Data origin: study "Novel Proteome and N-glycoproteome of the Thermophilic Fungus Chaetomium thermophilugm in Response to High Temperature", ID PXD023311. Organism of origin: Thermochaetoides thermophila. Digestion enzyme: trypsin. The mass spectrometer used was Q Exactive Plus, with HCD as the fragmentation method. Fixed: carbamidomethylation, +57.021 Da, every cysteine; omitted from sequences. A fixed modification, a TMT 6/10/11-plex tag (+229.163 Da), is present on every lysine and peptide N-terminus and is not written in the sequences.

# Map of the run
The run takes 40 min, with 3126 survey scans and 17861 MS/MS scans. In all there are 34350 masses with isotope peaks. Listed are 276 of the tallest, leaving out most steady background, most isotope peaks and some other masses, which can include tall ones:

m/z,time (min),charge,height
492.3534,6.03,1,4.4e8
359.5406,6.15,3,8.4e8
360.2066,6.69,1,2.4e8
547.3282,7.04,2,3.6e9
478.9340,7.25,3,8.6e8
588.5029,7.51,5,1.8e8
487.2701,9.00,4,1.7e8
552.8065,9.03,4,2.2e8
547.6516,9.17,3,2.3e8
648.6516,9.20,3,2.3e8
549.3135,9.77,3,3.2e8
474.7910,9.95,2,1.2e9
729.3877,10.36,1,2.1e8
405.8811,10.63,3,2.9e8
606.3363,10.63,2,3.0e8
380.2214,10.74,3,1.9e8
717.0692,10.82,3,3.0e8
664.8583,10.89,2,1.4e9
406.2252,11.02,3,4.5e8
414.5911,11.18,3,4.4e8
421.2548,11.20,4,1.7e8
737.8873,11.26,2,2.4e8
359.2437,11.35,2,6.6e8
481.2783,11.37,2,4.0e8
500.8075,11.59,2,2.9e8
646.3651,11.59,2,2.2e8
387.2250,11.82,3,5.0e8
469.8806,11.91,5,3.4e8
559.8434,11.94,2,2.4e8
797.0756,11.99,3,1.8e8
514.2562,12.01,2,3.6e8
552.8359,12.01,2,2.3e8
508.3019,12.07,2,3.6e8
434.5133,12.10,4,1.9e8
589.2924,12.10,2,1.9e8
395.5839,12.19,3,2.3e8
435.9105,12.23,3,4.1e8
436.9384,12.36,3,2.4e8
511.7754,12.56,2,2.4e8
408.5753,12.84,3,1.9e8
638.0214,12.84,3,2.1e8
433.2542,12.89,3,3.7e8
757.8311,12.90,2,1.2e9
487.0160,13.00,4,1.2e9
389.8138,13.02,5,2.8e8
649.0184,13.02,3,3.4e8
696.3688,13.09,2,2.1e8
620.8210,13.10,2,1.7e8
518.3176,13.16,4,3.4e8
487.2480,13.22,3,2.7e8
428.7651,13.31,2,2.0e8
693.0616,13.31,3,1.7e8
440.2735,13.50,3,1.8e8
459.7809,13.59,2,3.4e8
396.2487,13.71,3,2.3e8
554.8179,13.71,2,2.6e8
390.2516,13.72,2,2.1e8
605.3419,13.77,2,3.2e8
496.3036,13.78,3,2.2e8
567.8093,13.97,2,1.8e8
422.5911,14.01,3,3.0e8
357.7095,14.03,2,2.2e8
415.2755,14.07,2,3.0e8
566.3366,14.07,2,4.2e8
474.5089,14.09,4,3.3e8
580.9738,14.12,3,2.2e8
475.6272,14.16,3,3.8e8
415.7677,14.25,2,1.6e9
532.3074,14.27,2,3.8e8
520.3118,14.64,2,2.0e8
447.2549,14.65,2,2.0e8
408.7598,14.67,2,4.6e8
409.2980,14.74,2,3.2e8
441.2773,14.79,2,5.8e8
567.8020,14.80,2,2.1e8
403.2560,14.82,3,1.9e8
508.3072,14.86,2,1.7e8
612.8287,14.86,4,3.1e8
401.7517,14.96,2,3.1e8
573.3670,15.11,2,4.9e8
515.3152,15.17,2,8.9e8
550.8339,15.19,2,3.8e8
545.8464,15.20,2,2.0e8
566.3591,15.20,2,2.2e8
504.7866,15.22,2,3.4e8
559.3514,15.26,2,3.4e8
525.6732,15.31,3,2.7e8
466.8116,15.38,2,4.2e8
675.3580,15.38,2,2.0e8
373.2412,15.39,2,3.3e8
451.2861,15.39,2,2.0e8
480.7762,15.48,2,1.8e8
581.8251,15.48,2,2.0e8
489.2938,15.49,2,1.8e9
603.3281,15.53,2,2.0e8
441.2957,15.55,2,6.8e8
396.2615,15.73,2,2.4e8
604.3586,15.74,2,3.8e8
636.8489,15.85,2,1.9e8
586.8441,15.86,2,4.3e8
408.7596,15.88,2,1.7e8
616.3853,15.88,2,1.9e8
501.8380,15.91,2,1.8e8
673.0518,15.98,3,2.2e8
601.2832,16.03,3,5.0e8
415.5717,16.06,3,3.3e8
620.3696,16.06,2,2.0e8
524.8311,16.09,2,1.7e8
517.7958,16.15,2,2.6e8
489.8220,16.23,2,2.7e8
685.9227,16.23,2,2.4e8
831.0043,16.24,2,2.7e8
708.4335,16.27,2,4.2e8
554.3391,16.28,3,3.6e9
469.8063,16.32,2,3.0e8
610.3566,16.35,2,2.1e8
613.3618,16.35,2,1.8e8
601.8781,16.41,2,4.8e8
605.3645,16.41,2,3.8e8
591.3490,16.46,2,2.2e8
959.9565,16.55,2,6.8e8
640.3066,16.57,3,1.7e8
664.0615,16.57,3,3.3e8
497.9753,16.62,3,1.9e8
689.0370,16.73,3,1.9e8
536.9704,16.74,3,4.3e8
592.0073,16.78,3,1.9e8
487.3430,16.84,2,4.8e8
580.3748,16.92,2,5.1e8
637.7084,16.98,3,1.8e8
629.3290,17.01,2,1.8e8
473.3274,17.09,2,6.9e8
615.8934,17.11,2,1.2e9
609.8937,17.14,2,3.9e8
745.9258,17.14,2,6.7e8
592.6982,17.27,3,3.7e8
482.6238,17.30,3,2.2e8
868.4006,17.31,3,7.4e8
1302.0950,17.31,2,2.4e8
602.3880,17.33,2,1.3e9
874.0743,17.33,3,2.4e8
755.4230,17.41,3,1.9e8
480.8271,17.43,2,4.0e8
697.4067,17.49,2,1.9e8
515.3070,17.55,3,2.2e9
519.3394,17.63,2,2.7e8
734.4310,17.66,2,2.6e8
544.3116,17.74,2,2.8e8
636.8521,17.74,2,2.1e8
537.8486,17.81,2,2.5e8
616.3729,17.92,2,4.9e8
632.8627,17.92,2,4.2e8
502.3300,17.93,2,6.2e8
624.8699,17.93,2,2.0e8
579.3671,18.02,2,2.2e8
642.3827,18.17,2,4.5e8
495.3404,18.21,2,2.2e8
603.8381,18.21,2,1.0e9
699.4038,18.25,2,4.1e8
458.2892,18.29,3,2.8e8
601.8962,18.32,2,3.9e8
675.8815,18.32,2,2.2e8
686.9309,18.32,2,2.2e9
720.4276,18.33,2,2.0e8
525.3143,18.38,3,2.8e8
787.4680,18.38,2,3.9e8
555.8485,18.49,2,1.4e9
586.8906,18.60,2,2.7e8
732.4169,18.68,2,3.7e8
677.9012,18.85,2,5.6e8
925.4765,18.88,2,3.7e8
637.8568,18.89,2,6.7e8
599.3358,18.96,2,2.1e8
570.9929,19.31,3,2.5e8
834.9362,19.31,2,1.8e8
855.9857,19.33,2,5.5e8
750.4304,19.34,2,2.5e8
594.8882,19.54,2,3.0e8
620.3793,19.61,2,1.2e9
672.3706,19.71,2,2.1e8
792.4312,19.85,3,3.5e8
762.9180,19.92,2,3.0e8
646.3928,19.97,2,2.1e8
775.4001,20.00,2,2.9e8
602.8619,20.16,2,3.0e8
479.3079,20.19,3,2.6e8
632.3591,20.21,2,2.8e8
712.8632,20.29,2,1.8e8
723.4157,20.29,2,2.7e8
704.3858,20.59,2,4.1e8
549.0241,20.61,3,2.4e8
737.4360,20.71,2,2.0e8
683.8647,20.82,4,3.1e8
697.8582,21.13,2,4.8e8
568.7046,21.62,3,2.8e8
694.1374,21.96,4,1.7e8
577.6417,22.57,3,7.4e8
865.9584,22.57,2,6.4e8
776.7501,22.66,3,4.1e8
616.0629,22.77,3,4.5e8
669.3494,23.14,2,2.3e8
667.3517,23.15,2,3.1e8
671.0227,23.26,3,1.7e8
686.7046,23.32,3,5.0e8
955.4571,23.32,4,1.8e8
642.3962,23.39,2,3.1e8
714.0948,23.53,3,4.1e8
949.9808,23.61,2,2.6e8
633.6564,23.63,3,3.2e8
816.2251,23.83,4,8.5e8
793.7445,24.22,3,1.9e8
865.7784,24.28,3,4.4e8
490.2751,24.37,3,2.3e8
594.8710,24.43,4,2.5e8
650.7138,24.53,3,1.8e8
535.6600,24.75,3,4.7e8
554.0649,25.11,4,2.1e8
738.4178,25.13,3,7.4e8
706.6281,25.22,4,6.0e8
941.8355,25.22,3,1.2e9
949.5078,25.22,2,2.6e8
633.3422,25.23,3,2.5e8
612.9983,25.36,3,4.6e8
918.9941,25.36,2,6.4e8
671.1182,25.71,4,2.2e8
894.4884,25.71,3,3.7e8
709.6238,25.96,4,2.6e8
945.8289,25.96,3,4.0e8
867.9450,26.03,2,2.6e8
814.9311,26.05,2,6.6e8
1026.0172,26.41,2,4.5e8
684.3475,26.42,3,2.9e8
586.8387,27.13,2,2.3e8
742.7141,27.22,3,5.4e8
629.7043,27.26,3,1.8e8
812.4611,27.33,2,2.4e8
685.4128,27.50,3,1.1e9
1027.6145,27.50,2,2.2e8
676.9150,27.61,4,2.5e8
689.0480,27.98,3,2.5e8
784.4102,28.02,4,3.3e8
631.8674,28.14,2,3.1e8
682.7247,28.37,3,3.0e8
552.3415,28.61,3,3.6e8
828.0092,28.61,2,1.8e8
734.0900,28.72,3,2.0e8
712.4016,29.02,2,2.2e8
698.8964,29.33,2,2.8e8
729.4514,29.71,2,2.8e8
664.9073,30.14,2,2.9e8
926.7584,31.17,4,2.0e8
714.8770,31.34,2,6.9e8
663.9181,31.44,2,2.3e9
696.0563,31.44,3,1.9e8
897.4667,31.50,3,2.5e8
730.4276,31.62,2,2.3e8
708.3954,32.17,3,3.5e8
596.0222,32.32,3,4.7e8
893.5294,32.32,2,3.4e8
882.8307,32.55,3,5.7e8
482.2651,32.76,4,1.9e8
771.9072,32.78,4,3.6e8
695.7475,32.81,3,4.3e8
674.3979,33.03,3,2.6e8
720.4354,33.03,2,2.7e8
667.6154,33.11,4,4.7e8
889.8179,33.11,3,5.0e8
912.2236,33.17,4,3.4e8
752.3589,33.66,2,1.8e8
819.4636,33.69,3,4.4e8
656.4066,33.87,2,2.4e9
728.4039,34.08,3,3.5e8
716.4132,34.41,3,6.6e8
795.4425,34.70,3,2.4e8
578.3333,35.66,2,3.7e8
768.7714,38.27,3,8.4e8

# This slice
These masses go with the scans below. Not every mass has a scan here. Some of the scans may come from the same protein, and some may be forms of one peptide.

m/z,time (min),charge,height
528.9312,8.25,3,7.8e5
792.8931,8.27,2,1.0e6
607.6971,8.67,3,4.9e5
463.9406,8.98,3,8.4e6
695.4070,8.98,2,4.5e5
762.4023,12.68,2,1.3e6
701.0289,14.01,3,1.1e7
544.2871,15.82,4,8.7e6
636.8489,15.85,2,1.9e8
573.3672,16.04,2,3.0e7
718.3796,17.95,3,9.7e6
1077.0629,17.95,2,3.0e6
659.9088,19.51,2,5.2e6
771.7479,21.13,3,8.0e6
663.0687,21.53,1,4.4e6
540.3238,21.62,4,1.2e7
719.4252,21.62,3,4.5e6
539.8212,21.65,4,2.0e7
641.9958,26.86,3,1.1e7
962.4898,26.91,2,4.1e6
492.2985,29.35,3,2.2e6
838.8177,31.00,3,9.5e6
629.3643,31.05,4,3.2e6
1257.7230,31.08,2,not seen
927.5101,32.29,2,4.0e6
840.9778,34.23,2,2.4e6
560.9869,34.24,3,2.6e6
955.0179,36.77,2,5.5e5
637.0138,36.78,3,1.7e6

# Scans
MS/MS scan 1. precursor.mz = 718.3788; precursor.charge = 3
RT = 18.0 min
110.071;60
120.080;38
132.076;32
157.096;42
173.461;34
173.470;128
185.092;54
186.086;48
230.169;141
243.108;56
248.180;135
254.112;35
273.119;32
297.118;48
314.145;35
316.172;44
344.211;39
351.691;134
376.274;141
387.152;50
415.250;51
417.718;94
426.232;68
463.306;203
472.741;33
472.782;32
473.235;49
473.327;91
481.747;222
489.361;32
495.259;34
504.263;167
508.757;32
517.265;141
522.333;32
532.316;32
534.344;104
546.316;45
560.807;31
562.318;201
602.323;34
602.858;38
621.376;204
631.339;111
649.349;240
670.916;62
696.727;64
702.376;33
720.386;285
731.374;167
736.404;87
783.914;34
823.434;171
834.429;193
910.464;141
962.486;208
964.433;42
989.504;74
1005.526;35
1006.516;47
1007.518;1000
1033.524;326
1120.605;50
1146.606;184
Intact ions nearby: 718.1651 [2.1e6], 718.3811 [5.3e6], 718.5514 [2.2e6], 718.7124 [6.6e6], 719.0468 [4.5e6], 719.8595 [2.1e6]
Possible sequences:
1. NAFSANQALPSSDSASK (99%)
From: Uncharacterized protein (CTHT_0000880, G0RYX1, Chaetomium thermophilum)
Annotation: 376.274 y_1 | 463.306 y_2 | 534.344 y_3 | 621.376 y_4 | 736.404 y_5 | 823.434 y_6 | 910.464 y_7 | 1007.518 y_8 | 504.263 y_8^2 | 1120.605 y_9 | 560.807 y_9^2 | 344.211 b_1 | 415.250 b_2 | 562.318 b_3 | 649.349 b_4 | 720.386 b_5 | 834.429 b_6 | 962.486 b_7 | 1033.524 b_8 | 1146.606 b_9 | 989.504 y_8-H2O | 495.259 y_8-H2O^2 | 631.339 b_4-H2O | 702.376 b_5-H2O | 1005.526 a_8 | 157.096 int. PS-CO | 185.092 int. PS | 186.086 int. AN | 243.108 int. NQ | 273.119 int. SAN | 314.145 int. ANQ | 387.152 int. PSSD | 120.080 F immonium | 230.169 intact tag

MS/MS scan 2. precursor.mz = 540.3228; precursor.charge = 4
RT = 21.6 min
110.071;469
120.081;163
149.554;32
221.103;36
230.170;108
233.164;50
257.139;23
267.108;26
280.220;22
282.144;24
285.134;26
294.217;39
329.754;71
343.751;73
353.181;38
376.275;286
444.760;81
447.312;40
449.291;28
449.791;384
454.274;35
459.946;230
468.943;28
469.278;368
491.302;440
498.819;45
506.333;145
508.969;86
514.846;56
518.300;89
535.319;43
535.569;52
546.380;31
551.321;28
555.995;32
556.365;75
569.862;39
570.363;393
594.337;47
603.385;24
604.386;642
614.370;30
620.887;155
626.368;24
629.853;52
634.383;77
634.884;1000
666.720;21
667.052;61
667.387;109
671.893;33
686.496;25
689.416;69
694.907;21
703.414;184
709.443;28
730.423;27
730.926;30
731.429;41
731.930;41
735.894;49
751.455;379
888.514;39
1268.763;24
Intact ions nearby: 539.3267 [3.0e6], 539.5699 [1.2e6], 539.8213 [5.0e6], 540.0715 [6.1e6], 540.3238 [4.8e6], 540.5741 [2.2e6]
Possible sequences:
1. KVPDLQEHFLDK picked at isotope +2 (99%)
From: AP-1 complex subunit gamma (CTHT_0067850, G0SGW9, Chaetomium thermophilum)
Annotation: 376.275 y_1 | 491.302 y_2 | 604.386 y_3 | 751.455 y_4 | 888.514 y_5 | 444.760 y_5^2 | 629.853 y_8^2 | 735.894 y_10^2 | 294.217 b_1^2 | 686.496 b_2 | 343.751 b_2^2 | 449.791 b_4^2 | 506.333 b_5^2 | 570.363 b_6^2 | 1268.763 b_7 | 634.884 b_7^2 | 703.414 b_8^2 | 469.278 b_8^3 | 518.300 b_9^3 | 555.995 b_10^3 | 594.337 b_11^3 | 626.368 b_7-NH3^2 | 535.319 precursor-H2O^4 | 535.569 precursor-NH3^4 | 257.139 int. HF-CO | 267.108 int. EH | 285.134 int. HF | 110.071 H immonium | 120.081 F immonium | 230.170 intact tag

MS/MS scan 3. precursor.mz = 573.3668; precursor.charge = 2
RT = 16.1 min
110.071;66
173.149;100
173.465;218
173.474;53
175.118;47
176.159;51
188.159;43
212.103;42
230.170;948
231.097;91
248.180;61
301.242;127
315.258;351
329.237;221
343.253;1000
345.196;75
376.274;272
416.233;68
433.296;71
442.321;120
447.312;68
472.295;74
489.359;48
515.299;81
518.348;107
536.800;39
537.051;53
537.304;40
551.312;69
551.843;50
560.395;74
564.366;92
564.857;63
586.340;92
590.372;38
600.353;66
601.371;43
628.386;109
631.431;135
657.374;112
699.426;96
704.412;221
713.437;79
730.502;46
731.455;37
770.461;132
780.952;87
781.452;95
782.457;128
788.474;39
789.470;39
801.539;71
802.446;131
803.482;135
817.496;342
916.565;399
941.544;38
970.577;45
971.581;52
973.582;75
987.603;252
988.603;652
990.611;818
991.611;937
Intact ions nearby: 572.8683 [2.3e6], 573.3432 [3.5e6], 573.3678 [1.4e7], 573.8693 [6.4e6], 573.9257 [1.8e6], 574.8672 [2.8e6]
Possible sequences:
1. VLGEAAK (45%)
2. DAVAAIK (30%)
3. another sequence or form (25%)
From: AP-1 complex subunit gamma (CTHT_0067850, G0SGW9, Chaetomium thermophilum), if the peptide is right
Annotation for the leading candidate: 376.274 y_1 | 447.312 y_2 | 518.348 y_3 | 704.412 y_5 | 817.496 y_6 | 329.237 b_1 | 442.321 b_2 | 628.386 b_4 | 699.426 b_5 | 770.461 b_6 | 301.242 a_1 | 564.366 precursor-H2O^2 | 564.857 precursor-NH3^2 | 230.170 intact tag

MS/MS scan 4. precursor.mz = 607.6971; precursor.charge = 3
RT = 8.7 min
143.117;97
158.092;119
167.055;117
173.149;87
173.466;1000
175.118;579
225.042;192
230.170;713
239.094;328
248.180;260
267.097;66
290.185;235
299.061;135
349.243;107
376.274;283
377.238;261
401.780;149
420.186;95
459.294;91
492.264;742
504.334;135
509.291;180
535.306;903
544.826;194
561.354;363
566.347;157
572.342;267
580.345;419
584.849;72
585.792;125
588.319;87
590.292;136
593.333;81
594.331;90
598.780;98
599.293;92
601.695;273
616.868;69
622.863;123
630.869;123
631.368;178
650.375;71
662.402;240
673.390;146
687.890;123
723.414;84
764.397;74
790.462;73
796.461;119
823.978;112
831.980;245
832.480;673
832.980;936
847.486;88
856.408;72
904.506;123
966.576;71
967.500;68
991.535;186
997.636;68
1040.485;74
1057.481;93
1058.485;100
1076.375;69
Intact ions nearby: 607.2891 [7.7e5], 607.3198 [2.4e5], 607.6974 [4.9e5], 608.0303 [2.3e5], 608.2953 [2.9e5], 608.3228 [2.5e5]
Possible sequences:
1. KGSVSGGGATGGAK (99%)
From: Uncharacterized protein (CTHT_0000880, G0RYX1, Chaetomium thermophilum)
Annotation: 376.274 y_1 | 504.334 y_3 | 561.354 y_4 | 662.402 y_5 | 790.462 y_7 | 847.486 y_8 | 904.506 y_9 | 991.535 y_10 | 459.294 b_5^2 | 544.826 b_8^2 | 580.345 b_9^2 | 630.869 b_10^2 | 687.890 b_12^2 | 723.414 b_13^2 | 650.375 b_11-H2O^2 | 601.695 precursor-H2O^3 | 230.170 intact tag | 631.368 b_10^2 iso1

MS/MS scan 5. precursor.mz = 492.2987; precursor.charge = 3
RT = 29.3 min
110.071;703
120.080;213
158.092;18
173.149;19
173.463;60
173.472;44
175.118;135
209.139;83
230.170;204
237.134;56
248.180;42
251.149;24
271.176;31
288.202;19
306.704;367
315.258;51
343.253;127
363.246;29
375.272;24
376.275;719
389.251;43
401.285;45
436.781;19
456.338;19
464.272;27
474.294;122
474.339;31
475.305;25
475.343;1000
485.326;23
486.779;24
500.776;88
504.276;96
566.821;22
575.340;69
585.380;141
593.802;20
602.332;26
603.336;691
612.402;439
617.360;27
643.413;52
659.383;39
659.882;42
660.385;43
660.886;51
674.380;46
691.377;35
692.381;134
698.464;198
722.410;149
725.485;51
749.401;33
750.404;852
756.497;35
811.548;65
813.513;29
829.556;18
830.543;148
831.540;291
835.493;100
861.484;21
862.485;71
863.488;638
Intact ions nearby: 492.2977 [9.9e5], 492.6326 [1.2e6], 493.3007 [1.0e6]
Possible sequences:
1. IMEFLHVK (99%)
From: BAH domain-containing protein (CTHT_0067170, G0SGQ3, Chaetomium thermophilum)
Annotation: 376.275 y_1 | 475.343 y_2 | 612.402 y_3 | 306.704 y_3^2 | 725.485 y_4 | 363.246 y_4^2 | 436.781 y_5^2 | 566.821 y_7^2 | 343.253 b_1 | 474.294 b_2 | 603.336 b_3 | 750.404 b_4 | 863.488 b_5 | 500.776 b_6^2 | 315.258 a_1 | 575.340 a_3 | 722.410 a_4 | 835.493 a_5 | 209.139 int. HV-CO | 237.134 int. HV | 251.149 int. LH | 110.071 H immonium | 120.080 F immonium | 230.170 intact tag

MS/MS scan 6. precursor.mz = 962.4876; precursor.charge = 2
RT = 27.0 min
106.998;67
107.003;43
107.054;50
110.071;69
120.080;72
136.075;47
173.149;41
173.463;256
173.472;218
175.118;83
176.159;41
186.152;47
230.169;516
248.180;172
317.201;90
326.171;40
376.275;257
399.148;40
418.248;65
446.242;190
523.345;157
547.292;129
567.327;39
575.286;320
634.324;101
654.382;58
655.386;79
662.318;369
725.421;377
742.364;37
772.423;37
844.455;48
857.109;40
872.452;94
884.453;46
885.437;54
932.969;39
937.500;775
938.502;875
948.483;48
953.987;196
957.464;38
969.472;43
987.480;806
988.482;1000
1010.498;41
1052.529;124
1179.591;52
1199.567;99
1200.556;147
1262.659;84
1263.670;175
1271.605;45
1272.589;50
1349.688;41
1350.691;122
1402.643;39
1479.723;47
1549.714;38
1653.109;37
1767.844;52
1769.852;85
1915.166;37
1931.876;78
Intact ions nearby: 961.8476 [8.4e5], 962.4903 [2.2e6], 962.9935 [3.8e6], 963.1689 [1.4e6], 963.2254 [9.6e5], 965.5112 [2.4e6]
Possible sequences:
1. SEESPIDPDAMFK (99%)
From: glutamine--tRNA ligase (CTHT_0030930, G0S470, Chaetomium thermophilum)
Annotation: 376.275 y_1 | 523.345 y_2 | 654.382 y_3 | 725.421 y_4 | 937.500 y_6 | 1052.529 y_7 | 1262.659 y_9 | 1349.688 y_10 | 317.201 b_1 | 446.242 b_2 | 575.286 b_3 | 662.318 b_4 | 872.452 b_6 | 987.480 b_7 | 1199.567 b_9 | 969.472 b_7-H2O | 418.248 a_2 | 547.292 a_3 | 634.324 a_4 | 844.455 a_6 | 953.987 precursor-NH3^2 | 326.171 int. PID | 399.148 int. DPDA | 120.080 F immonium | 230.169 intact tag | 938.502 y_6 iso1 | 988.482 b_7 iso1

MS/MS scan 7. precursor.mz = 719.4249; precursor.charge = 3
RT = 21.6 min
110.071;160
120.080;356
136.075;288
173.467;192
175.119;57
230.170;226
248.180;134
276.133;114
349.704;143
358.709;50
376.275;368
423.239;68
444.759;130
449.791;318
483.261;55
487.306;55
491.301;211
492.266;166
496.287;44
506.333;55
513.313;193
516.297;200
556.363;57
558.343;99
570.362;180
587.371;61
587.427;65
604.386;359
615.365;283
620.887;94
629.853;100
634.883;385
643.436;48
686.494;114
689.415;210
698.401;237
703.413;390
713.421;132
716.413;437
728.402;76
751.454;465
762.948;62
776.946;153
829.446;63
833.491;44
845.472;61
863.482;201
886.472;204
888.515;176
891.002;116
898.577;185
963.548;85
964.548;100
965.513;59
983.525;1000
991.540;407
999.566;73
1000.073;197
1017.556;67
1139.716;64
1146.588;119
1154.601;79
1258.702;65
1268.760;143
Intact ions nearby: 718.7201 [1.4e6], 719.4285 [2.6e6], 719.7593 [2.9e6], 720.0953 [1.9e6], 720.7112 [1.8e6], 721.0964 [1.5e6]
Possible sequences:
1. KVPDLQEHFLDK (99%)
From: AP-1 complex subunit gamma (CTHT_0067850, G0SGW9, Chaetomium thermophilum)
Annotation: 376.275 y_1 | 491.301 y_2 | 604.386 y_3 | 751.454 y_4 | 888.515 y_5 | 444.759 y_5^2 | 1017.556 y_6 | 1258.702 y_8 | 629.853 y_8^2 | 587.427 b_1 | 686.494 b_2 | 898.577 b_4 | 449.791 b_4^2 | 506.333 b_5^2 | 1139.716 b_6 | 570.362 b_6^2 | 1268.760 b_7 | 634.883 b_7^2 | 703.413 b_8^2 | 776.946 b_9^2 | 833.491 b_10^2 | 891.002 b_11^2 | 713.421 precursor-H2O^3 | 110.071 H immonium | 120.080 F immonium | 230.170 intact tag

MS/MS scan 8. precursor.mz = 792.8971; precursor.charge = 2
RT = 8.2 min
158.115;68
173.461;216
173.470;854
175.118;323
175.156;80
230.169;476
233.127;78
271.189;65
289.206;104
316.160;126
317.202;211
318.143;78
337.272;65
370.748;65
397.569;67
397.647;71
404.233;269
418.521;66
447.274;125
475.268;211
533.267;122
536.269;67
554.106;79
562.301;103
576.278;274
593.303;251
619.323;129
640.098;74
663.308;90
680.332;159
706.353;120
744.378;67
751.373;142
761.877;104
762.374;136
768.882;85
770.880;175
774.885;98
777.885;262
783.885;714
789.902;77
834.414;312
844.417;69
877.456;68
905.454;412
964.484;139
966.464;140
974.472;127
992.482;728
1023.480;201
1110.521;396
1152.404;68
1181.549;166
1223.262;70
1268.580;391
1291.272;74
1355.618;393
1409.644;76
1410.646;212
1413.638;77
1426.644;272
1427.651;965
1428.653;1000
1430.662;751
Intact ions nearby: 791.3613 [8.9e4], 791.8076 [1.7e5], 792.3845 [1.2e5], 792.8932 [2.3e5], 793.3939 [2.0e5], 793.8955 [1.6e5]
Possible sequences:
1. SSASGSQASPYGTR (90%)
From: BAH domain-containing protein (CTHT_0067170, G0SGQ3, Chaetomium thermophilum)
Annotation: 175.118 y_1 | 593.303 y_5 | 680.332 y_6 | 751.373 y_7 | 966.464 y_9 | 1023.480 y_10 | 1110.521 y_11 | 1181.549 y_12 | 1268.580 y_13 | 317.202 b_1 | 404.233 b_2 | 475.268 b_3 | 562.301 b_4 | 619.323 b_5 | 706.353 b_6 | 834.414 b_7 | 905.454 b_8 | 992.482 b_9 | 316.160 y_3-NH3 | 576.278 y_5-NH3 | 663.308 y_6-NH3 | 974.472 b_9-H2O | 289.206 a_1 | 447.274 a_3 | 877.456 a_8 | 964.484 a_9 | 783.885 precursor-H2O^2 | 318.143 int. PYG | 230.169 intact tag

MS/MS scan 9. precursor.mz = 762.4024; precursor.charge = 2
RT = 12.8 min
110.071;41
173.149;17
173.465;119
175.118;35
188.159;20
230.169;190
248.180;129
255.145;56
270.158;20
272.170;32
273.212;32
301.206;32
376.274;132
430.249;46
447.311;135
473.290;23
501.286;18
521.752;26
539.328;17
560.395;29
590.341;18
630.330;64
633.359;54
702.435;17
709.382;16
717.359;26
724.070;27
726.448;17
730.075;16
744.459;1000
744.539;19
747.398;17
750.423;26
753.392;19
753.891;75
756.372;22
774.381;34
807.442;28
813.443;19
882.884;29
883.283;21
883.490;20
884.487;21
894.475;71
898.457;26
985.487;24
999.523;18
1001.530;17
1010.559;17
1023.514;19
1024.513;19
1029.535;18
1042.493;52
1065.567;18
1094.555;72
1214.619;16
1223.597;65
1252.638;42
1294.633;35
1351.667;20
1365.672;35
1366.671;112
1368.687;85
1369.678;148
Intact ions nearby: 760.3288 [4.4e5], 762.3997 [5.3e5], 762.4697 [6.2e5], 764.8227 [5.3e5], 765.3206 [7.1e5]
Possible sequences:
1. AEAESGPNGPLPR (99%)
From: Sugar phosphate transporter domain-containing protein (CTHT_0006270, G0RYD2, Chaetomium thermophilum)
Annotation: 175.118 y_1 | 272.170 y_2 | 539.328 y_5 | 750.423 y_7 | 807.442 y_8 | 894.475 y_9 | 1023.514 y_10 | 1094.555 y_11 | 1223.597 y_12 | 301.206 b_1 | 430.249 b_2 | 501.286 b_3 | 630.330 b_4 | 717.359 b_5 | 774.381 b_6 | 1042.493 b_9 | 1252.638 b_11 | 255.145 y_2-NH3 | 756.372 b_6-H2O | 273.212 a_1 | 473.290 a_3 | 753.392 precursor-H2O^2 | 753.891 precursor-NH3^2 | 230.169 intact tag | 1024.513 y_10 iso1

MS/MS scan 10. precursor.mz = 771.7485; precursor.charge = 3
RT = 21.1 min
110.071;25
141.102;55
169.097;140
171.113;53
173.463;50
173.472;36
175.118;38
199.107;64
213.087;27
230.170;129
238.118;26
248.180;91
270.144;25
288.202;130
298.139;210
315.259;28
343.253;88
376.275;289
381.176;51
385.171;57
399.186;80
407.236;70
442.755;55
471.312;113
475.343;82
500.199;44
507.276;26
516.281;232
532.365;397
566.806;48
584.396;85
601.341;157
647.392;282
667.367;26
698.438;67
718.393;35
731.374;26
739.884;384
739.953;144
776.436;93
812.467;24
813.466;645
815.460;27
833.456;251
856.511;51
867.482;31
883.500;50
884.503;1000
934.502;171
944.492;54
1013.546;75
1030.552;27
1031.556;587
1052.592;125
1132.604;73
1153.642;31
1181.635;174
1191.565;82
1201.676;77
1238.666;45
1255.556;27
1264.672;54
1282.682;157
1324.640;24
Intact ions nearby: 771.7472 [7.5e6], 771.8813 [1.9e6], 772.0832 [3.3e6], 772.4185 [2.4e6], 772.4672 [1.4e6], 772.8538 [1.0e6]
Possible sequences:
1. LQLNDAPAETPTGEN(+0.98)GVK (99%)
From: glutamine--tRNA ligase (CTHT_0030930, G0S470, Chaetomium thermophilum)
Annotation: 376.275 y_1 | 475.343 y_2 | 532.365 y_3 | 647.392 y_4 | 776.436 y_5 | 833.456 y_6 | 934.502 y_7 | 1031.556 y_8 | 516.281 y_8^2 | 1132.604 y_9 | 566.806 y_9^2 | 343.253 b_1 | 471.312 b_2 | 584.396 b_3 | 698.438 b_4 | 813.466 b_5 | 884.503 b_6 | 1052.592 b_8 | 1181.635 b_9 | 1282.682 b_10 | 1013.546 y_8-H2O | 507.276 y_8-H2O^2 | 867.482 b_6-NH3 | 1264.672 b_10-H2O | 315.259 a_1 | 856.511 a_6 | 1153.642 a_9 | 141.102 int. AP-CO | 169.097 int. AP | 171.113 int. TP-CO | 199.107 int. TP | 298.139 int. PAE | 385.171 int. PTGE | 399.186 int. PAET | 500.199 int. PTGEN(+0.98) | 230.170 intact tag

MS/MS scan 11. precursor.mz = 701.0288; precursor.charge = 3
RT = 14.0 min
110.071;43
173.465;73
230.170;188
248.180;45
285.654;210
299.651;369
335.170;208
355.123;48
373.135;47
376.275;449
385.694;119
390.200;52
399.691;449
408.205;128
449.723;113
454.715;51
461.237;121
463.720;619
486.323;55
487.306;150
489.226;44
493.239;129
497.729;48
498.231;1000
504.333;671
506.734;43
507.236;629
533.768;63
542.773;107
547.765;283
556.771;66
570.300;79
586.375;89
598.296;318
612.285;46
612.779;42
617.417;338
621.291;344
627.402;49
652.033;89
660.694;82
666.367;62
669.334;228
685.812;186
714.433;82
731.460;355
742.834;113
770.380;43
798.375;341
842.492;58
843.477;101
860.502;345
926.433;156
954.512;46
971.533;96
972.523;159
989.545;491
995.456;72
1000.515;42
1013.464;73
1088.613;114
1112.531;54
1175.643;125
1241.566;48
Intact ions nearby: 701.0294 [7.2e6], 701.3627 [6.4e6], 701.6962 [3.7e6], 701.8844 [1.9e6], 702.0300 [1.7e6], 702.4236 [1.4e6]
Possible sequences:
1. CAHAEQSVEENLQK (99%)
From: glutamine--tRNA ligase (CTHT_0030930, G0S470, Chaetomium thermophilum)
Annotation: 376.275 y_1 | 504.333 y_2 | 617.417 y_3 | 731.460 y_4 | 860.502 y_5 | 989.545 y_6 | 1088.613 y_7 | 1175.643 y_8 | 390.200 b_1 | 461.237 b_2 | 598.296 b_3 | 299.651 b_3^2 | 669.334 b_4 | 335.170 b_4^2 | 798.375 b_5 | 399.691 b_5^2 | 926.433 b_6 | 463.720 b_6^2 | 1013.464 b_7 | 507.236 b_7^2 | 1112.531 b_8 | 556.771 b_8^2 | 1241.566 b_9 | 621.291 b_9^2 | 685.812 b_10^2 | 742.834 b_11^2 | 486.323 y_2-H2O | 487.306 y_2-NH3 | 714.433 y_4-NH3 | 842.492 y_5-H2O | 843.477 y_5-NH3 | 971.533 y_6-H2O | 972.523 y_6-NH3 | 454.715 b_6-H2O^2 | 995.456 b_7-H2O | 498.231 b_7-H2O^2 | 547.765 b_8-H2O^2 | 612.285 b_9-H2O^2 | 612.779 b_9-NH3^2 | 570.300 a_3 | 770.380 a_5 | 355.123 int. EEN-H2O | 373.135 int. EEN | 110.071 H immonium | 230.170 intact tag

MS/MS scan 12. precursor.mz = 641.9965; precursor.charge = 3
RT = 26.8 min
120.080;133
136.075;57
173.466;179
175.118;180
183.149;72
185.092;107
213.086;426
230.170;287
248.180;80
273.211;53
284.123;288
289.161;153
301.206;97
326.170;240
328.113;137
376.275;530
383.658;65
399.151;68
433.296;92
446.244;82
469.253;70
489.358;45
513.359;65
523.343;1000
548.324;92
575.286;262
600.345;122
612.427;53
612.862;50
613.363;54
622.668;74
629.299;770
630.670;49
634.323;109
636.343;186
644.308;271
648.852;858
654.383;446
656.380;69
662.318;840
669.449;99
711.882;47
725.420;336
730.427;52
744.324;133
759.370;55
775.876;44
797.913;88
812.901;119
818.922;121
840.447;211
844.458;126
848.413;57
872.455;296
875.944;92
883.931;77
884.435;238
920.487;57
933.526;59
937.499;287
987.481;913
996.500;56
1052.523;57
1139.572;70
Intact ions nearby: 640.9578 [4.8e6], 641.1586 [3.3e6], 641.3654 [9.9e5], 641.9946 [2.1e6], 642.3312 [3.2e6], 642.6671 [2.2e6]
The same neutral mass as scan 6, in a different charge state and at about the same time. Shared peaks include that scan's b_6, b_7, y_1, y_2, y_3, y_4, y_6 and y_7.
Possible sequences:
1. SEESPIDPDAMFK (99%)
From: glutamine--tRNA ligase (CTHT_0030930, G0S470, Chaetomium thermophilum)
Annotation: 376.275 y_1 | 523.343 y_2 | 654.383 y_3 | 725.420 y_4 | 840.447 y_5 | 937.499 y_6 | 469.253 y_6^2 | 1052.523 y_7 | 446.244 b_2 | 575.286 b_3 | 662.318 b_4 | 759.370 b_5 | 872.455 b_6 | 987.481 b_7 | 644.308 b_4-H2O | 634.323 a_4 | 844.458 a_6 | 185.092 int. SP | 213.086 int. DP | 284.123 int. PDA | 326.170 int. PID | 328.113 int. DPD | 399.151 int. DPDA | 120.080 F immonium | 230.170 intact tag

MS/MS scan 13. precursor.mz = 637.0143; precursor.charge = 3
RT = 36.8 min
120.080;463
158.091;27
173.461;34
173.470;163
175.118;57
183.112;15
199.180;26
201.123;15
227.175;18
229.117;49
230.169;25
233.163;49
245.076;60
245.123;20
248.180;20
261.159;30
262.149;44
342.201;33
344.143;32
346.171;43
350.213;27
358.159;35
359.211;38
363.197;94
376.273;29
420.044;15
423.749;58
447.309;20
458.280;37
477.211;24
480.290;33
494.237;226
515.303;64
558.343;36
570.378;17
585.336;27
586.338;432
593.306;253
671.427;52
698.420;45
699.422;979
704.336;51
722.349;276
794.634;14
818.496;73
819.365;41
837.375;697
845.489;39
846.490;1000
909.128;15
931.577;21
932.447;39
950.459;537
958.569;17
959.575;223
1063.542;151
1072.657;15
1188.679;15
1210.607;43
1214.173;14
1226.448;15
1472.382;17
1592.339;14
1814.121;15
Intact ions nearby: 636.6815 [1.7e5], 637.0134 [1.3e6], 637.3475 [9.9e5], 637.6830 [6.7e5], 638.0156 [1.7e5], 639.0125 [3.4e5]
Possible sequences:
1. EVGALFILDEVMTSR (99%)
From: Uncharacterized protein (CTHT_0049300, G0SB89, Chaetomium thermophilum)
Annotation: 175.118 y_1 | 262.149 y_2 | 363.197 y_3 | 494.237 y_4 | 593.306 y_5 | 722.349 y_6 | 837.375 y_7 | 950.459 y_8 | 1063.542 y_9 | 1210.607 y_10 | 359.211 b_1 | 458.280 b_2 | 515.303 b_3 | 586.338 b_4 | 699.422 b_5 | 846.490 b_6 | 959.575 b_7 | 1072.657 b_8 | 158.091 y_1-NH3 | 245.123 y_2-NH3 | 346.171 y_3-NH3 | 477.211 y_4-NH3 | 704.336 y_6-H2O | 819.365 y_7-H2O | 932.447 y_8-H2O | 558.343 a_4 | 671.427 a_5 | 818.496 a_6 | 931.577 a_7 | 199.180 int. IL-CO | 201.123 int. LD-CO | 227.175 int. IL | 229.117 int. LD | 233.163 int. LF-CO | 245.076 int. DE | 261.159 int. LF | 342.201 int. ILD | 344.143 int. DEV | 358.159 int. LDE | 120.080 F immonium | 230.169 intact tag

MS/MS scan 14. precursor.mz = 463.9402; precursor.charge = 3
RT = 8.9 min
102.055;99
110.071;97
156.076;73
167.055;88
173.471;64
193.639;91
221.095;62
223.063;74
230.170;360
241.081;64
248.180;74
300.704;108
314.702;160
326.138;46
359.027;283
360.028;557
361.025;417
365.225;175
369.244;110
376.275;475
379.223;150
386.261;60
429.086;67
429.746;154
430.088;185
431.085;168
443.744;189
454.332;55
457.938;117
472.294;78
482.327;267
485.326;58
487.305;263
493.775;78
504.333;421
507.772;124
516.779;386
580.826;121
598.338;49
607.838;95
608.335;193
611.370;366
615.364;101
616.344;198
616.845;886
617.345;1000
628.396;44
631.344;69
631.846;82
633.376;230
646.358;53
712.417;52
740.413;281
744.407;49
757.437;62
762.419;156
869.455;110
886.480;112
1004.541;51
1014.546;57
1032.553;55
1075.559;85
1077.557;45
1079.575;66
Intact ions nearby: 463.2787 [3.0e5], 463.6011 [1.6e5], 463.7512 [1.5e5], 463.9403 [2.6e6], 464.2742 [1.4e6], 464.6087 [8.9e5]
Possible sequences:
1. RLEEEQK (99%)
From: Uncharacterized protein (CTHT_0000880, G0RYX1, Chaetomium thermophilum)
Annotation: 376.275 y_1 | 504.333 y_2 | 633.376 y_3 | 762.419 y_4 | 1004.541 y_6 | 193.639 b_1^2 | 628.396 b_3 | 314.702 b_3^2 | 757.437 b_4 | 379.223 b_4^2 | 886.480 b_5 | 443.744 b_5^2 | 1014.546 b_6 | 507.772 b_6^2 | 487.305 y_2-NH3 | 615.364 y_3-H2O | 616.344 y_3-NH3 | 744.407 y_4-H2O | 482.327 b_2-NH3 | 611.370 b_3-NH3 | 740.413 b_4-NH3 | 869.455 b_5-NH3 | 457.938 precursor-H2O^3 | 102.055 E immonium | 230.170 intact tag

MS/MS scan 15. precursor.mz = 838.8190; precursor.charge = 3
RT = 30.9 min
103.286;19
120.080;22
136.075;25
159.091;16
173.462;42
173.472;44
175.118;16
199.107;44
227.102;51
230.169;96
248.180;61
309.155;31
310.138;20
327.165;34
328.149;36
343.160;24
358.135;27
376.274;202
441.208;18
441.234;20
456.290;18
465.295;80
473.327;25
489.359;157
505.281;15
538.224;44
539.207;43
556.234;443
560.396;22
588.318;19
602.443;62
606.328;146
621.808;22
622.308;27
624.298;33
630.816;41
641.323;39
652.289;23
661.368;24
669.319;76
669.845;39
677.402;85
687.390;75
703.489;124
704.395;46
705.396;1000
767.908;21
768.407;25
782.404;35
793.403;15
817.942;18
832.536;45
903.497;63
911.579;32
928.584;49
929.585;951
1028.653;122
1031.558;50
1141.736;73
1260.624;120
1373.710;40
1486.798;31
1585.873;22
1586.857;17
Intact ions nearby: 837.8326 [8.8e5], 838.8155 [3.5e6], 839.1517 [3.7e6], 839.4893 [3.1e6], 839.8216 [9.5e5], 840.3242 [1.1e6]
Possible sequences:
1. SSTTVPTQNDILVPETLLK (99%)
From: 60S ribosomal protein l7-like protein (CTHT_0071220, G0SFL0, Chaetomium thermophilum)
Annotation: 376.274 y_1 | 489.359 y_2 | 602.443 y_3 | 703.489 y_4 | 832.536 y_5 | 929.585 y_6 | 465.295 y_6^2 | 1028.653 y_7 | 1141.736 y_8 | 505.281 b_3 | 606.328 b_4 | 705.396 b_5 | 903.497 b_7 | 1031.558 b_8 | 1260.624 b_10 | 1373.710 b_11 | 1486.798 b_12 | 1585.873 b_13 | 911.579 y_6-H2O | 456.290 y_6-H2O^2 | 588.318 b_4-H2O | 687.390 b_5-H2O | 677.402 a_5 | 199.107 int. PT | 227.102 int. PE | 309.155 int. PTQ-H2O | 310.138 int. PET-H2O | 327.165 int. PTQ | 328.149 int. PET | 343.160 int. NDI | 358.135 int. QND | 441.208 int. PTQN | 441.234 int. PETL | 556.234 int. PTQND | 669.319 int. PTQNDI | 230.169 intact tag

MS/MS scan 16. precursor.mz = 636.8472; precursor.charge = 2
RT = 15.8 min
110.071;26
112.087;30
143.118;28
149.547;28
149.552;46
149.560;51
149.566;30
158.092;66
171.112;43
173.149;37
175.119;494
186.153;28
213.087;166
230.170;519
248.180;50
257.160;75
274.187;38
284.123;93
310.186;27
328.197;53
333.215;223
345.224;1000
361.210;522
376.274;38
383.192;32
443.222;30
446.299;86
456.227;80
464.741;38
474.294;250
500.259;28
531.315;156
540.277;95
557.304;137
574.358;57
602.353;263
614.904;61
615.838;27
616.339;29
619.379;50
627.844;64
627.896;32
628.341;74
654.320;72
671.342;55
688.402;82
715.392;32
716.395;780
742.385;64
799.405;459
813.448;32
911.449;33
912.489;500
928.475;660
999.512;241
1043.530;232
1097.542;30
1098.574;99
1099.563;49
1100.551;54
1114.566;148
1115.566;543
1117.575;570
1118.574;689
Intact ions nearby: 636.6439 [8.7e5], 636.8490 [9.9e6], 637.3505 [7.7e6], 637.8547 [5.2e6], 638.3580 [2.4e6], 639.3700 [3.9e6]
Possible sequences:
1. MIGANPDAVR (99%)
From: ATP synthase f chain-like protein (CTHT_0039330, G0S3Y6, Chaetomium thermophilum)
Annotation: 175.119 y_1 | 274.187 y_2 | 345.224 y_3 | 557.304 y_5 | 671.342 y_6 | 742.385 y_7 | 799.405 y_8 | 912.489 y_9 | 361.210 b_1 | 474.294 b_2 | 531.315 b_3 | 602.353 b_4 | 716.395 b_5 | 813.448 b_6 | 928.475 b_7 | 999.512 b_8 | 1098.574 b_9 | 158.092 y_1-NH3 | 257.160 y_2-NH3 | 328.197 y_3-NH3 | 443.222 y_4-NH3 | 540.277 y_5-NH3 | 654.320 y_6-NH3 | 911.449 b_7-NH3 | 333.215 a_1 | 446.299 a_2 | 574.358 a_4 | 688.402 a_5 | 627.844 precursor-H2O^2 | 628.341 precursor-NH3^2 | 143.118 int. IG-CO | 171.112 int. IG | 213.087 int. PD | 284.123 int. PDA | 383.192 int. PDAV | 112.087 R-NH3 immonium | 230.170 intact tag

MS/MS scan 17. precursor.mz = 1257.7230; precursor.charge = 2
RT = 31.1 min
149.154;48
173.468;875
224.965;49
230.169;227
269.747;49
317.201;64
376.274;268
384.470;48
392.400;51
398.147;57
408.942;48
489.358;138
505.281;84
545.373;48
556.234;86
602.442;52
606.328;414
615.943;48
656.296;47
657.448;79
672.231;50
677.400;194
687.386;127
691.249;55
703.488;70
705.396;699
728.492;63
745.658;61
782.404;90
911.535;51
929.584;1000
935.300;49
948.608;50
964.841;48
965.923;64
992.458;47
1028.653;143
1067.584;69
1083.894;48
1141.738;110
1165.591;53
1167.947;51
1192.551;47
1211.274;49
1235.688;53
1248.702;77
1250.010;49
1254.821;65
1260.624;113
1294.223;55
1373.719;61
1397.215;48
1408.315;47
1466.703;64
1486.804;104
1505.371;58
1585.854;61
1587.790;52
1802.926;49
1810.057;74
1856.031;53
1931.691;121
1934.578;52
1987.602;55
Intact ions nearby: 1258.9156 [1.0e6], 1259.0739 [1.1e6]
Same neutral mass as scan 15, at another charge and at about the same time. Recurring here: scan 15's b_13, y_1, y_2, y_3, y_4, y_6, y_7 and y_8.
Possible sequences:
1. SSTTVPTQNDILVPETLLK (99%)
From: 60S ribosomal protein l7-like protein (CTHT_0071220, G0SFL0, Chaetomium thermophilum)
Annotation: 376.274 y_1 | 489.358 y_2 | 602.442 y_3 | 703.488 y_4 | 929.584 y_6 | 1028.653 y_7 | 1141.738 y_8 | 1254.821 y_9 | 1810.057 y_14 | 317.201 b_1 | 505.281 b_3 | 606.328 b_4 | 705.396 b_5 | 1260.624 b_10 | 1373.719 b_11 | 1486.804 b_12 | 1585.854 b_13 | 687.386 b_5-H2O | 677.400 a_5 | 556.234 int. PTQND | 230.169 intact tag

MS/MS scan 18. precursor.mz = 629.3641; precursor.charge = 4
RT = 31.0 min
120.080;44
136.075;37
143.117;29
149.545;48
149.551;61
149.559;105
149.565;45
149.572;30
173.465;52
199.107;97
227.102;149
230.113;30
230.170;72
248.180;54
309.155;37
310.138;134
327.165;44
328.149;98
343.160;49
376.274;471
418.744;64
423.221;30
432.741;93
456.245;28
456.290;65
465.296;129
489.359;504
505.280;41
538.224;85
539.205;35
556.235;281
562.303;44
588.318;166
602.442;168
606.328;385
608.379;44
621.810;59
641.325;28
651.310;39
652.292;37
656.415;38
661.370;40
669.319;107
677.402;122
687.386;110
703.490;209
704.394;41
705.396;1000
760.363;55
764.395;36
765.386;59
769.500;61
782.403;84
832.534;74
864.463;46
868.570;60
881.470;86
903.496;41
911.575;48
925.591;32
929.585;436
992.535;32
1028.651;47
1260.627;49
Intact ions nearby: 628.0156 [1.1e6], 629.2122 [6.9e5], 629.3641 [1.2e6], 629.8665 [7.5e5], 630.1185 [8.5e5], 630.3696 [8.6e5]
The same neutral mass as scan 17, at another charge and at about the same time. Shared peaks include that scan's b_5, b_10, y_1, y_2, y_3, y_4, y_6 and y_7.
Possible sequences:
1. SSTTVPTQNDILVPETLLK (99%)
From: 60S ribosomal protein l7-like protein (CTHT_0071220, G0SFL0, Chaetomium thermophilum)
Annotation: 376.274 y_1 | 489.359 y_2 | 602.442 y_3 | 703.490 y_4 | 832.534 y_5 | 929.585 y_6 | 465.296 y_6^2 | 1028.651 y_7 | 505.280 b_3 | 606.328 b_4 | 705.396 b_5 | 903.496 b_7 | 1260.627 b_10 | 911.575 y_6-H2O | 456.290 y_6-H2O^2 | 588.318 b_4-H2O | 687.386 b_5-H2O | 677.402 a_5 | 199.107 int. PT | 227.102 int. PE | 230.113 int. TQ | 309.155 int. PTQ-H2O | 310.138 int. PET-H2O | 327.165 int. PTQ | 328.149 int. PET | 343.160 int. NDI | 456.245 int. NDIL | 556.235 int. PTQND | 669.319 int. PTQNDI | 230.170 intact tag

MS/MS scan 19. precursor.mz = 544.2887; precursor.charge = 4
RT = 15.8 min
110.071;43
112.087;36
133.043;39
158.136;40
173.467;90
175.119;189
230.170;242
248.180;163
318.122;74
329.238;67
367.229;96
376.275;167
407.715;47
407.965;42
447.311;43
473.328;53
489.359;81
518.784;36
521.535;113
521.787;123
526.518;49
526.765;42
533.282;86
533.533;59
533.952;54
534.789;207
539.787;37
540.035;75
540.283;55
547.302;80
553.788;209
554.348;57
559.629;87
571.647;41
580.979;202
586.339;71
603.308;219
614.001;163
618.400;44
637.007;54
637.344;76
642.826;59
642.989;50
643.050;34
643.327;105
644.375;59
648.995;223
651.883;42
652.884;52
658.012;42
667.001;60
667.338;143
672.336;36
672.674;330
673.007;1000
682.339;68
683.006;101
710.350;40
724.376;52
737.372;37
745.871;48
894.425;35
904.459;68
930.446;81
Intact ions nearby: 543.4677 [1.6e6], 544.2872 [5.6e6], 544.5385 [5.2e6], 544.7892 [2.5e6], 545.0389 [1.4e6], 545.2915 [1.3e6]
Possible sequences: no confident match

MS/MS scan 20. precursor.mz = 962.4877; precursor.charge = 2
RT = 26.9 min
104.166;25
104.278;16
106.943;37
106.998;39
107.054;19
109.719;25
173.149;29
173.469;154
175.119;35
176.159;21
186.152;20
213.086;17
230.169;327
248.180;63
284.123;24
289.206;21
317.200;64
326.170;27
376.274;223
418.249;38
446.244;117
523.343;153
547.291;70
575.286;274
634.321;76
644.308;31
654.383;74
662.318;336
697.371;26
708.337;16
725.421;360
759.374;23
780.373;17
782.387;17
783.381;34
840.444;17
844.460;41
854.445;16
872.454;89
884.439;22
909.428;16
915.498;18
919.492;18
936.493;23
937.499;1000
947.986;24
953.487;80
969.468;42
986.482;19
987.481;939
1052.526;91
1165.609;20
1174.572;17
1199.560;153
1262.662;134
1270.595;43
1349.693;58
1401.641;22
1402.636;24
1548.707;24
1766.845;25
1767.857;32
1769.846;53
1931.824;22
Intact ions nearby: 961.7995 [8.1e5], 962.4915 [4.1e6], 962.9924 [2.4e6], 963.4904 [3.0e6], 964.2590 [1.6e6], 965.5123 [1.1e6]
The same precursor as scan 6 and at about the same time. The peaks in common include that scan's y_1, y_2, y_3, y_4, y_6, y_7, y_9 and y_10.
Possible sequences:
1. SEESPIDPDAMFK (99%)
From: glutamine--tRNA ligase (CTHT_0030930, G0S470, Chaetomium thermophilum)
Annotation: 376.274 y_1 | 523.343 y_2 | 654.383 y_3 | 725.421 y_4 | 840.444 y_5 | 937.499 y_6 | 1052.526 y_7 | 1165.609 y_8 | 1262.662 y_9 | 1349.693 y_10 | 317.200 b_1 | 446.244 b_2 | 575.286 b_3 | 662.318 b_4 | 759.374 b_5 | 872.454 b_6 | 987.481 b_7 | 1199.560 b_9 | 1270.595 b_10 | 1401.641 b_11 | 1548.707 b_12 | 919.492 y_6-H2O | 644.308 b_4-H2O | 854.445 b_6-H2O | 969.468 b_7-H2O | 289.206 a_1 | 418.249 a_2 | 547.291 a_3 | 634.321 a_4 | 844.460 a_6 | 953.487 precursor-H2O^2 | 213.086 int. DP | 284.123 int. PDA | 326.170 int. PID | 230.169 intact tag | 1402.636 b_11 iso1

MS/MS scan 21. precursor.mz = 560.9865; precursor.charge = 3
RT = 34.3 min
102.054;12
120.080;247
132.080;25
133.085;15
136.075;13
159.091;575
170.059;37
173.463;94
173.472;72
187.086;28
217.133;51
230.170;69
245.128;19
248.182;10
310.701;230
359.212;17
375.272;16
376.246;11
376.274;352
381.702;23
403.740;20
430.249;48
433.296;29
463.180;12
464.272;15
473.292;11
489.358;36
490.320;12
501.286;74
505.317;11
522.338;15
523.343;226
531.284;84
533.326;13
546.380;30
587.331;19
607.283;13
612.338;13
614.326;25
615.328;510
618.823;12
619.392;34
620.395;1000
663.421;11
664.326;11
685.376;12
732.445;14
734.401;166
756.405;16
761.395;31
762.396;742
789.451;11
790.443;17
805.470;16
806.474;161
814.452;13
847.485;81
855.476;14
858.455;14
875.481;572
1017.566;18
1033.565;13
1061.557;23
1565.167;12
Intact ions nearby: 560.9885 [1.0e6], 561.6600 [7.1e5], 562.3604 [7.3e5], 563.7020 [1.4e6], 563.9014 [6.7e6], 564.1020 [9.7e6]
Possible sequences:
1. Q(+0.98)AANFLWPFK (99%)
From: 60S ribosomal protein l7-like protein (CTHT_0071220, G0SFL0, Chaetomium thermophilum)
Annotation: 376.274 y_1 | 523.343 y_2 | 620.395 y_3 | 310.701 y_3^2 | 806.474 y_4 | 403.740 y_4^2 | 359.212 b_1 | 430.249 b_2 | 501.286 b_3 | 615.328 b_4 | 762.396 b_5 | 875.481 b_6 | 1061.557 b_7 | 789.451 y_4-NH3 | 858.455 b_6-NH3 | 473.292 a_3 | 587.331 a_4 | 734.401 a_5 | 847.485 a_6 | 1033.565 a_7 | 217.133 int. PF-CO | 245.128 int. PF | 120.080 F immonium | 159.091 W immonium | 230.170 intact tag

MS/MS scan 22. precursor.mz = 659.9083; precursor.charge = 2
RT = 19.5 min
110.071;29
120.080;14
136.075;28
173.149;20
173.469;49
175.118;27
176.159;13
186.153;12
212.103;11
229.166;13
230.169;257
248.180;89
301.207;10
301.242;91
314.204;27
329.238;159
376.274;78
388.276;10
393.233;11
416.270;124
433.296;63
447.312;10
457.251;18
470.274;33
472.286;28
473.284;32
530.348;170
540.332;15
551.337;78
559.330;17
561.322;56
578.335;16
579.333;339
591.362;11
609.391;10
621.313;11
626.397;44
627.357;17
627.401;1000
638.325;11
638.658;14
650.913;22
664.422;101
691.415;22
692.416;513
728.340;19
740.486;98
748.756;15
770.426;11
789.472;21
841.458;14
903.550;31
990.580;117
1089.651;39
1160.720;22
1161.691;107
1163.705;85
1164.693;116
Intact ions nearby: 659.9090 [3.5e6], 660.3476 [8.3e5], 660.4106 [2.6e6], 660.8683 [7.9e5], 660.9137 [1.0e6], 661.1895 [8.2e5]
Possible sequences:
1. VSYLPPGK (99%)
From: Autophagy-related protein 3 (CTHT_0011910, G0S107, Chaetomium thermophilum)
Annotation: 376.274 y_1 | 433.296 y_2 | 530.348 y_3 | 627.401 y_4 | 314.204 y_4^2 | 740.486 y_5 | 903.550 y_6 | 990.580 y_7 | 329.238 b_1 | 416.270 b_2 | 579.333 b_3 | 692.416 b_4 | 789.472 b_5 | 609.391 y_4-H2O | 561.322 b_3-H2O | 301.242 a_1 | 388.276 a_2 | 551.337 a_3 | 664.422 a_4 | 136.075 Y immonium | 230.169 intact tag

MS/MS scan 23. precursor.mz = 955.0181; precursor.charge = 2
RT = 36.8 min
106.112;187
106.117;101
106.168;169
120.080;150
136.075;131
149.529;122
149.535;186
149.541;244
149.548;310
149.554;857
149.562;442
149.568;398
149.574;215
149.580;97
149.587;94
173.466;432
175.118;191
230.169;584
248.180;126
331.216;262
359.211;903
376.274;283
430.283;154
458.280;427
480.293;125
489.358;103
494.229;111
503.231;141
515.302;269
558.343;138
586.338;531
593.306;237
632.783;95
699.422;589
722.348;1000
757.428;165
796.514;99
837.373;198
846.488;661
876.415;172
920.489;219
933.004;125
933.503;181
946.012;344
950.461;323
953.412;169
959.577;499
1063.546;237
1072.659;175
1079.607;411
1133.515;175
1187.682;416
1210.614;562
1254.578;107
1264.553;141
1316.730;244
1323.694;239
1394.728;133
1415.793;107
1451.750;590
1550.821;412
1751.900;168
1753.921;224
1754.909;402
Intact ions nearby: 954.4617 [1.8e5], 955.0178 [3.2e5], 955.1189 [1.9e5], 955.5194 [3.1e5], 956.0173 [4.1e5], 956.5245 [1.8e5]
Same neutral mass as scan 13, at another charge and at about the same time. Shared peaks include that scan's b_8, y_1, y_5, y_6, y_7, y_8, y_9 and y_10.
Possible sequences:
1. EVGALFILDEVMTSR (99%)
From: Uncharacterized protein (CTHT_0049300, G0SB89, Chaetomium thermophilum)
Annotation: 175.118 y_1 | 593.306 y_5 | 722.348 y_6 | 837.373 y_7 | 950.461 y_8 | 1063.546 y_9 | 1210.614 y_10 | 1323.694 y_11 | 1394.728 y_12 | 1451.750 y_13 | 1550.821 y_14 | 359.211 b_1 | 458.280 b_2 | 515.302 b_3 | 586.338 b_4 | 699.422 b_5 | 846.488 b_6 | 959.577 b_7 | 1072.659 b_8 | 1187.682 b_9 | 1316.730 b_10 | 1415.793 b_11 | 331.216 a_1 | 430.283 a_2 | 558.343 a_4 | 946.012 precursor-H2O^2 | 120.080 F immonium | 230.169 intact tag

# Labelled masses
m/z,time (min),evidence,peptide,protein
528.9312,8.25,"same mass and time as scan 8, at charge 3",SSASGSQASPYGTR,BAH domain-containing protein (G0SGQ3)
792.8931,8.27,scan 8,SSASGSQASPYGTR,BAH domain-containing protein (G0SGQ3)
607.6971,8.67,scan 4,KGSVSGGGATGGAK,Uncharacterized protein (G0RYX1)
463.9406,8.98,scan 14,RLEEEQK,Uncharacterized protein (G0RYX1)
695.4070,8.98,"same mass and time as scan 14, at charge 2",RLEEEQK,Uncharacterized protein (G0RYX1)
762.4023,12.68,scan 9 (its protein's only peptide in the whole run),AEAESGPNGPLPR,Sugar phosphate transporter domain-containing protein (G0RYD2) (rests on one peptide)
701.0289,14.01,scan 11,CAHAEQSVEENLQK,glutamine--tRNA ligase (G0S470)
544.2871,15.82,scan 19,unlabelled,-
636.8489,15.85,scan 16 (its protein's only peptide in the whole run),MIGANPDAVR,ATP synthase f chain-like protein (G0S3Y6) (rests on one peptide)
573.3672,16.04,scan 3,VLGEAAK (only a guess),"AP-1 complex subunit gamma (G0SGW9), if the peptide is right"
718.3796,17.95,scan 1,NAFSANQALPSSDSASK,Uncharacterized protein (G0RYX1)
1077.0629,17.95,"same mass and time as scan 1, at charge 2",NAFSANQALPSSDSASK,Uncharacterized protein (G0RYX1)
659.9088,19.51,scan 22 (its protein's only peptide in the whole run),VSYLPPGK,Autophagy-related protein 3 (G0S107) (rests on one peptide)
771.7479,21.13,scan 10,LQLNDAPAETPTGEN(+0.98)GVK,glutamine--tRNA ligase (G0S470)
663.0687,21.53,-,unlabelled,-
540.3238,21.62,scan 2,KVPDLQEHFLDK picked at isotope +2,AP-1 complex subunit gamma (G0SGW9)
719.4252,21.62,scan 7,KVPDLQEHFLDK,AP-1 complex subunit gamma (G0SGW9)
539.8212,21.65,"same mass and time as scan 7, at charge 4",KVPDLQEHFLDK,AP-1 complex subunit gamma (G0SGW9)
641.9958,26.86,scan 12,SEESPIDPDAMFK,glutamine--tRNA ligase (G0S470)
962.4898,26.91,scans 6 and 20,SEESPIDPDAMFK,glutamine--tRNA ligase (G0S470)
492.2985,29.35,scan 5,IMEFLHVK,BAH domain-containing protein (G0SGQ3)
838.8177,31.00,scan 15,SSTTVPTQNDILVPETLLK,60S ribosomal protein l7-like protein (G0SFL0)
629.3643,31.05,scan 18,SSTTVPTQNDILVPETLLK,60S ribosomal protein l7-like protein (G0SFL0)
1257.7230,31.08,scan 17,SSTTVPTQNDILVPETLLK,60S ribosomal protein l7-like protein (G0SFL0)
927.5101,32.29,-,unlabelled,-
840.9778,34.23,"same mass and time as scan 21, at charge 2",Q(+0.98)AANFLWPFK,60S ribosomal protein l7-like protein (G0SFL0)
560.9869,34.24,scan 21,Q(+0.98)AANFLWPFK,60S ribosomal protein l7-like protein (G0SFL0)
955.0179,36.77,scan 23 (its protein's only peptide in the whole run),EVGALFILDEVMTSR,Uncharacterized protein (G0SB89) (rests on one peptide)
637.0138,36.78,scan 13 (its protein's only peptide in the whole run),EVGALFILDEVMTSR,Uncharacterized protein (G0SB89) (rests on one peptide)

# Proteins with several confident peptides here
- Scans 1, 4 and 14: 3 peptides of Uncharacterized protein (CTHT_0000880, G0RYX1, Chaetomium thermophilum). These scans cover residues 68-84, 636-642 and 706-719 of its 887 residues.
- Scans 5 and 8: 2 peptides of BAH domain-containing protein (CTHT_0067170, G0SGQ3, Chaetomium thermophilum). These scans cover residues 80-93 and 335-342 of its 478 residues.
- Scans 6, 10, 11, 12 and 20: 3 peptides of glutamine--tRNA ligase (CTHT_0030930, G0S470, Chaetomium thermophilum). These scans cover residues 12-29, 85-97 and 230-243 of its 655 residues.
- Scans 15, 17, 18 and 21: 2 peptides of 60S ribosomal protein l7-like protein (CTHT_0071220, G0SFL0, Chaetomium thermophilum). These scans cover residues 2-20 and 203-212 of its 249 residues.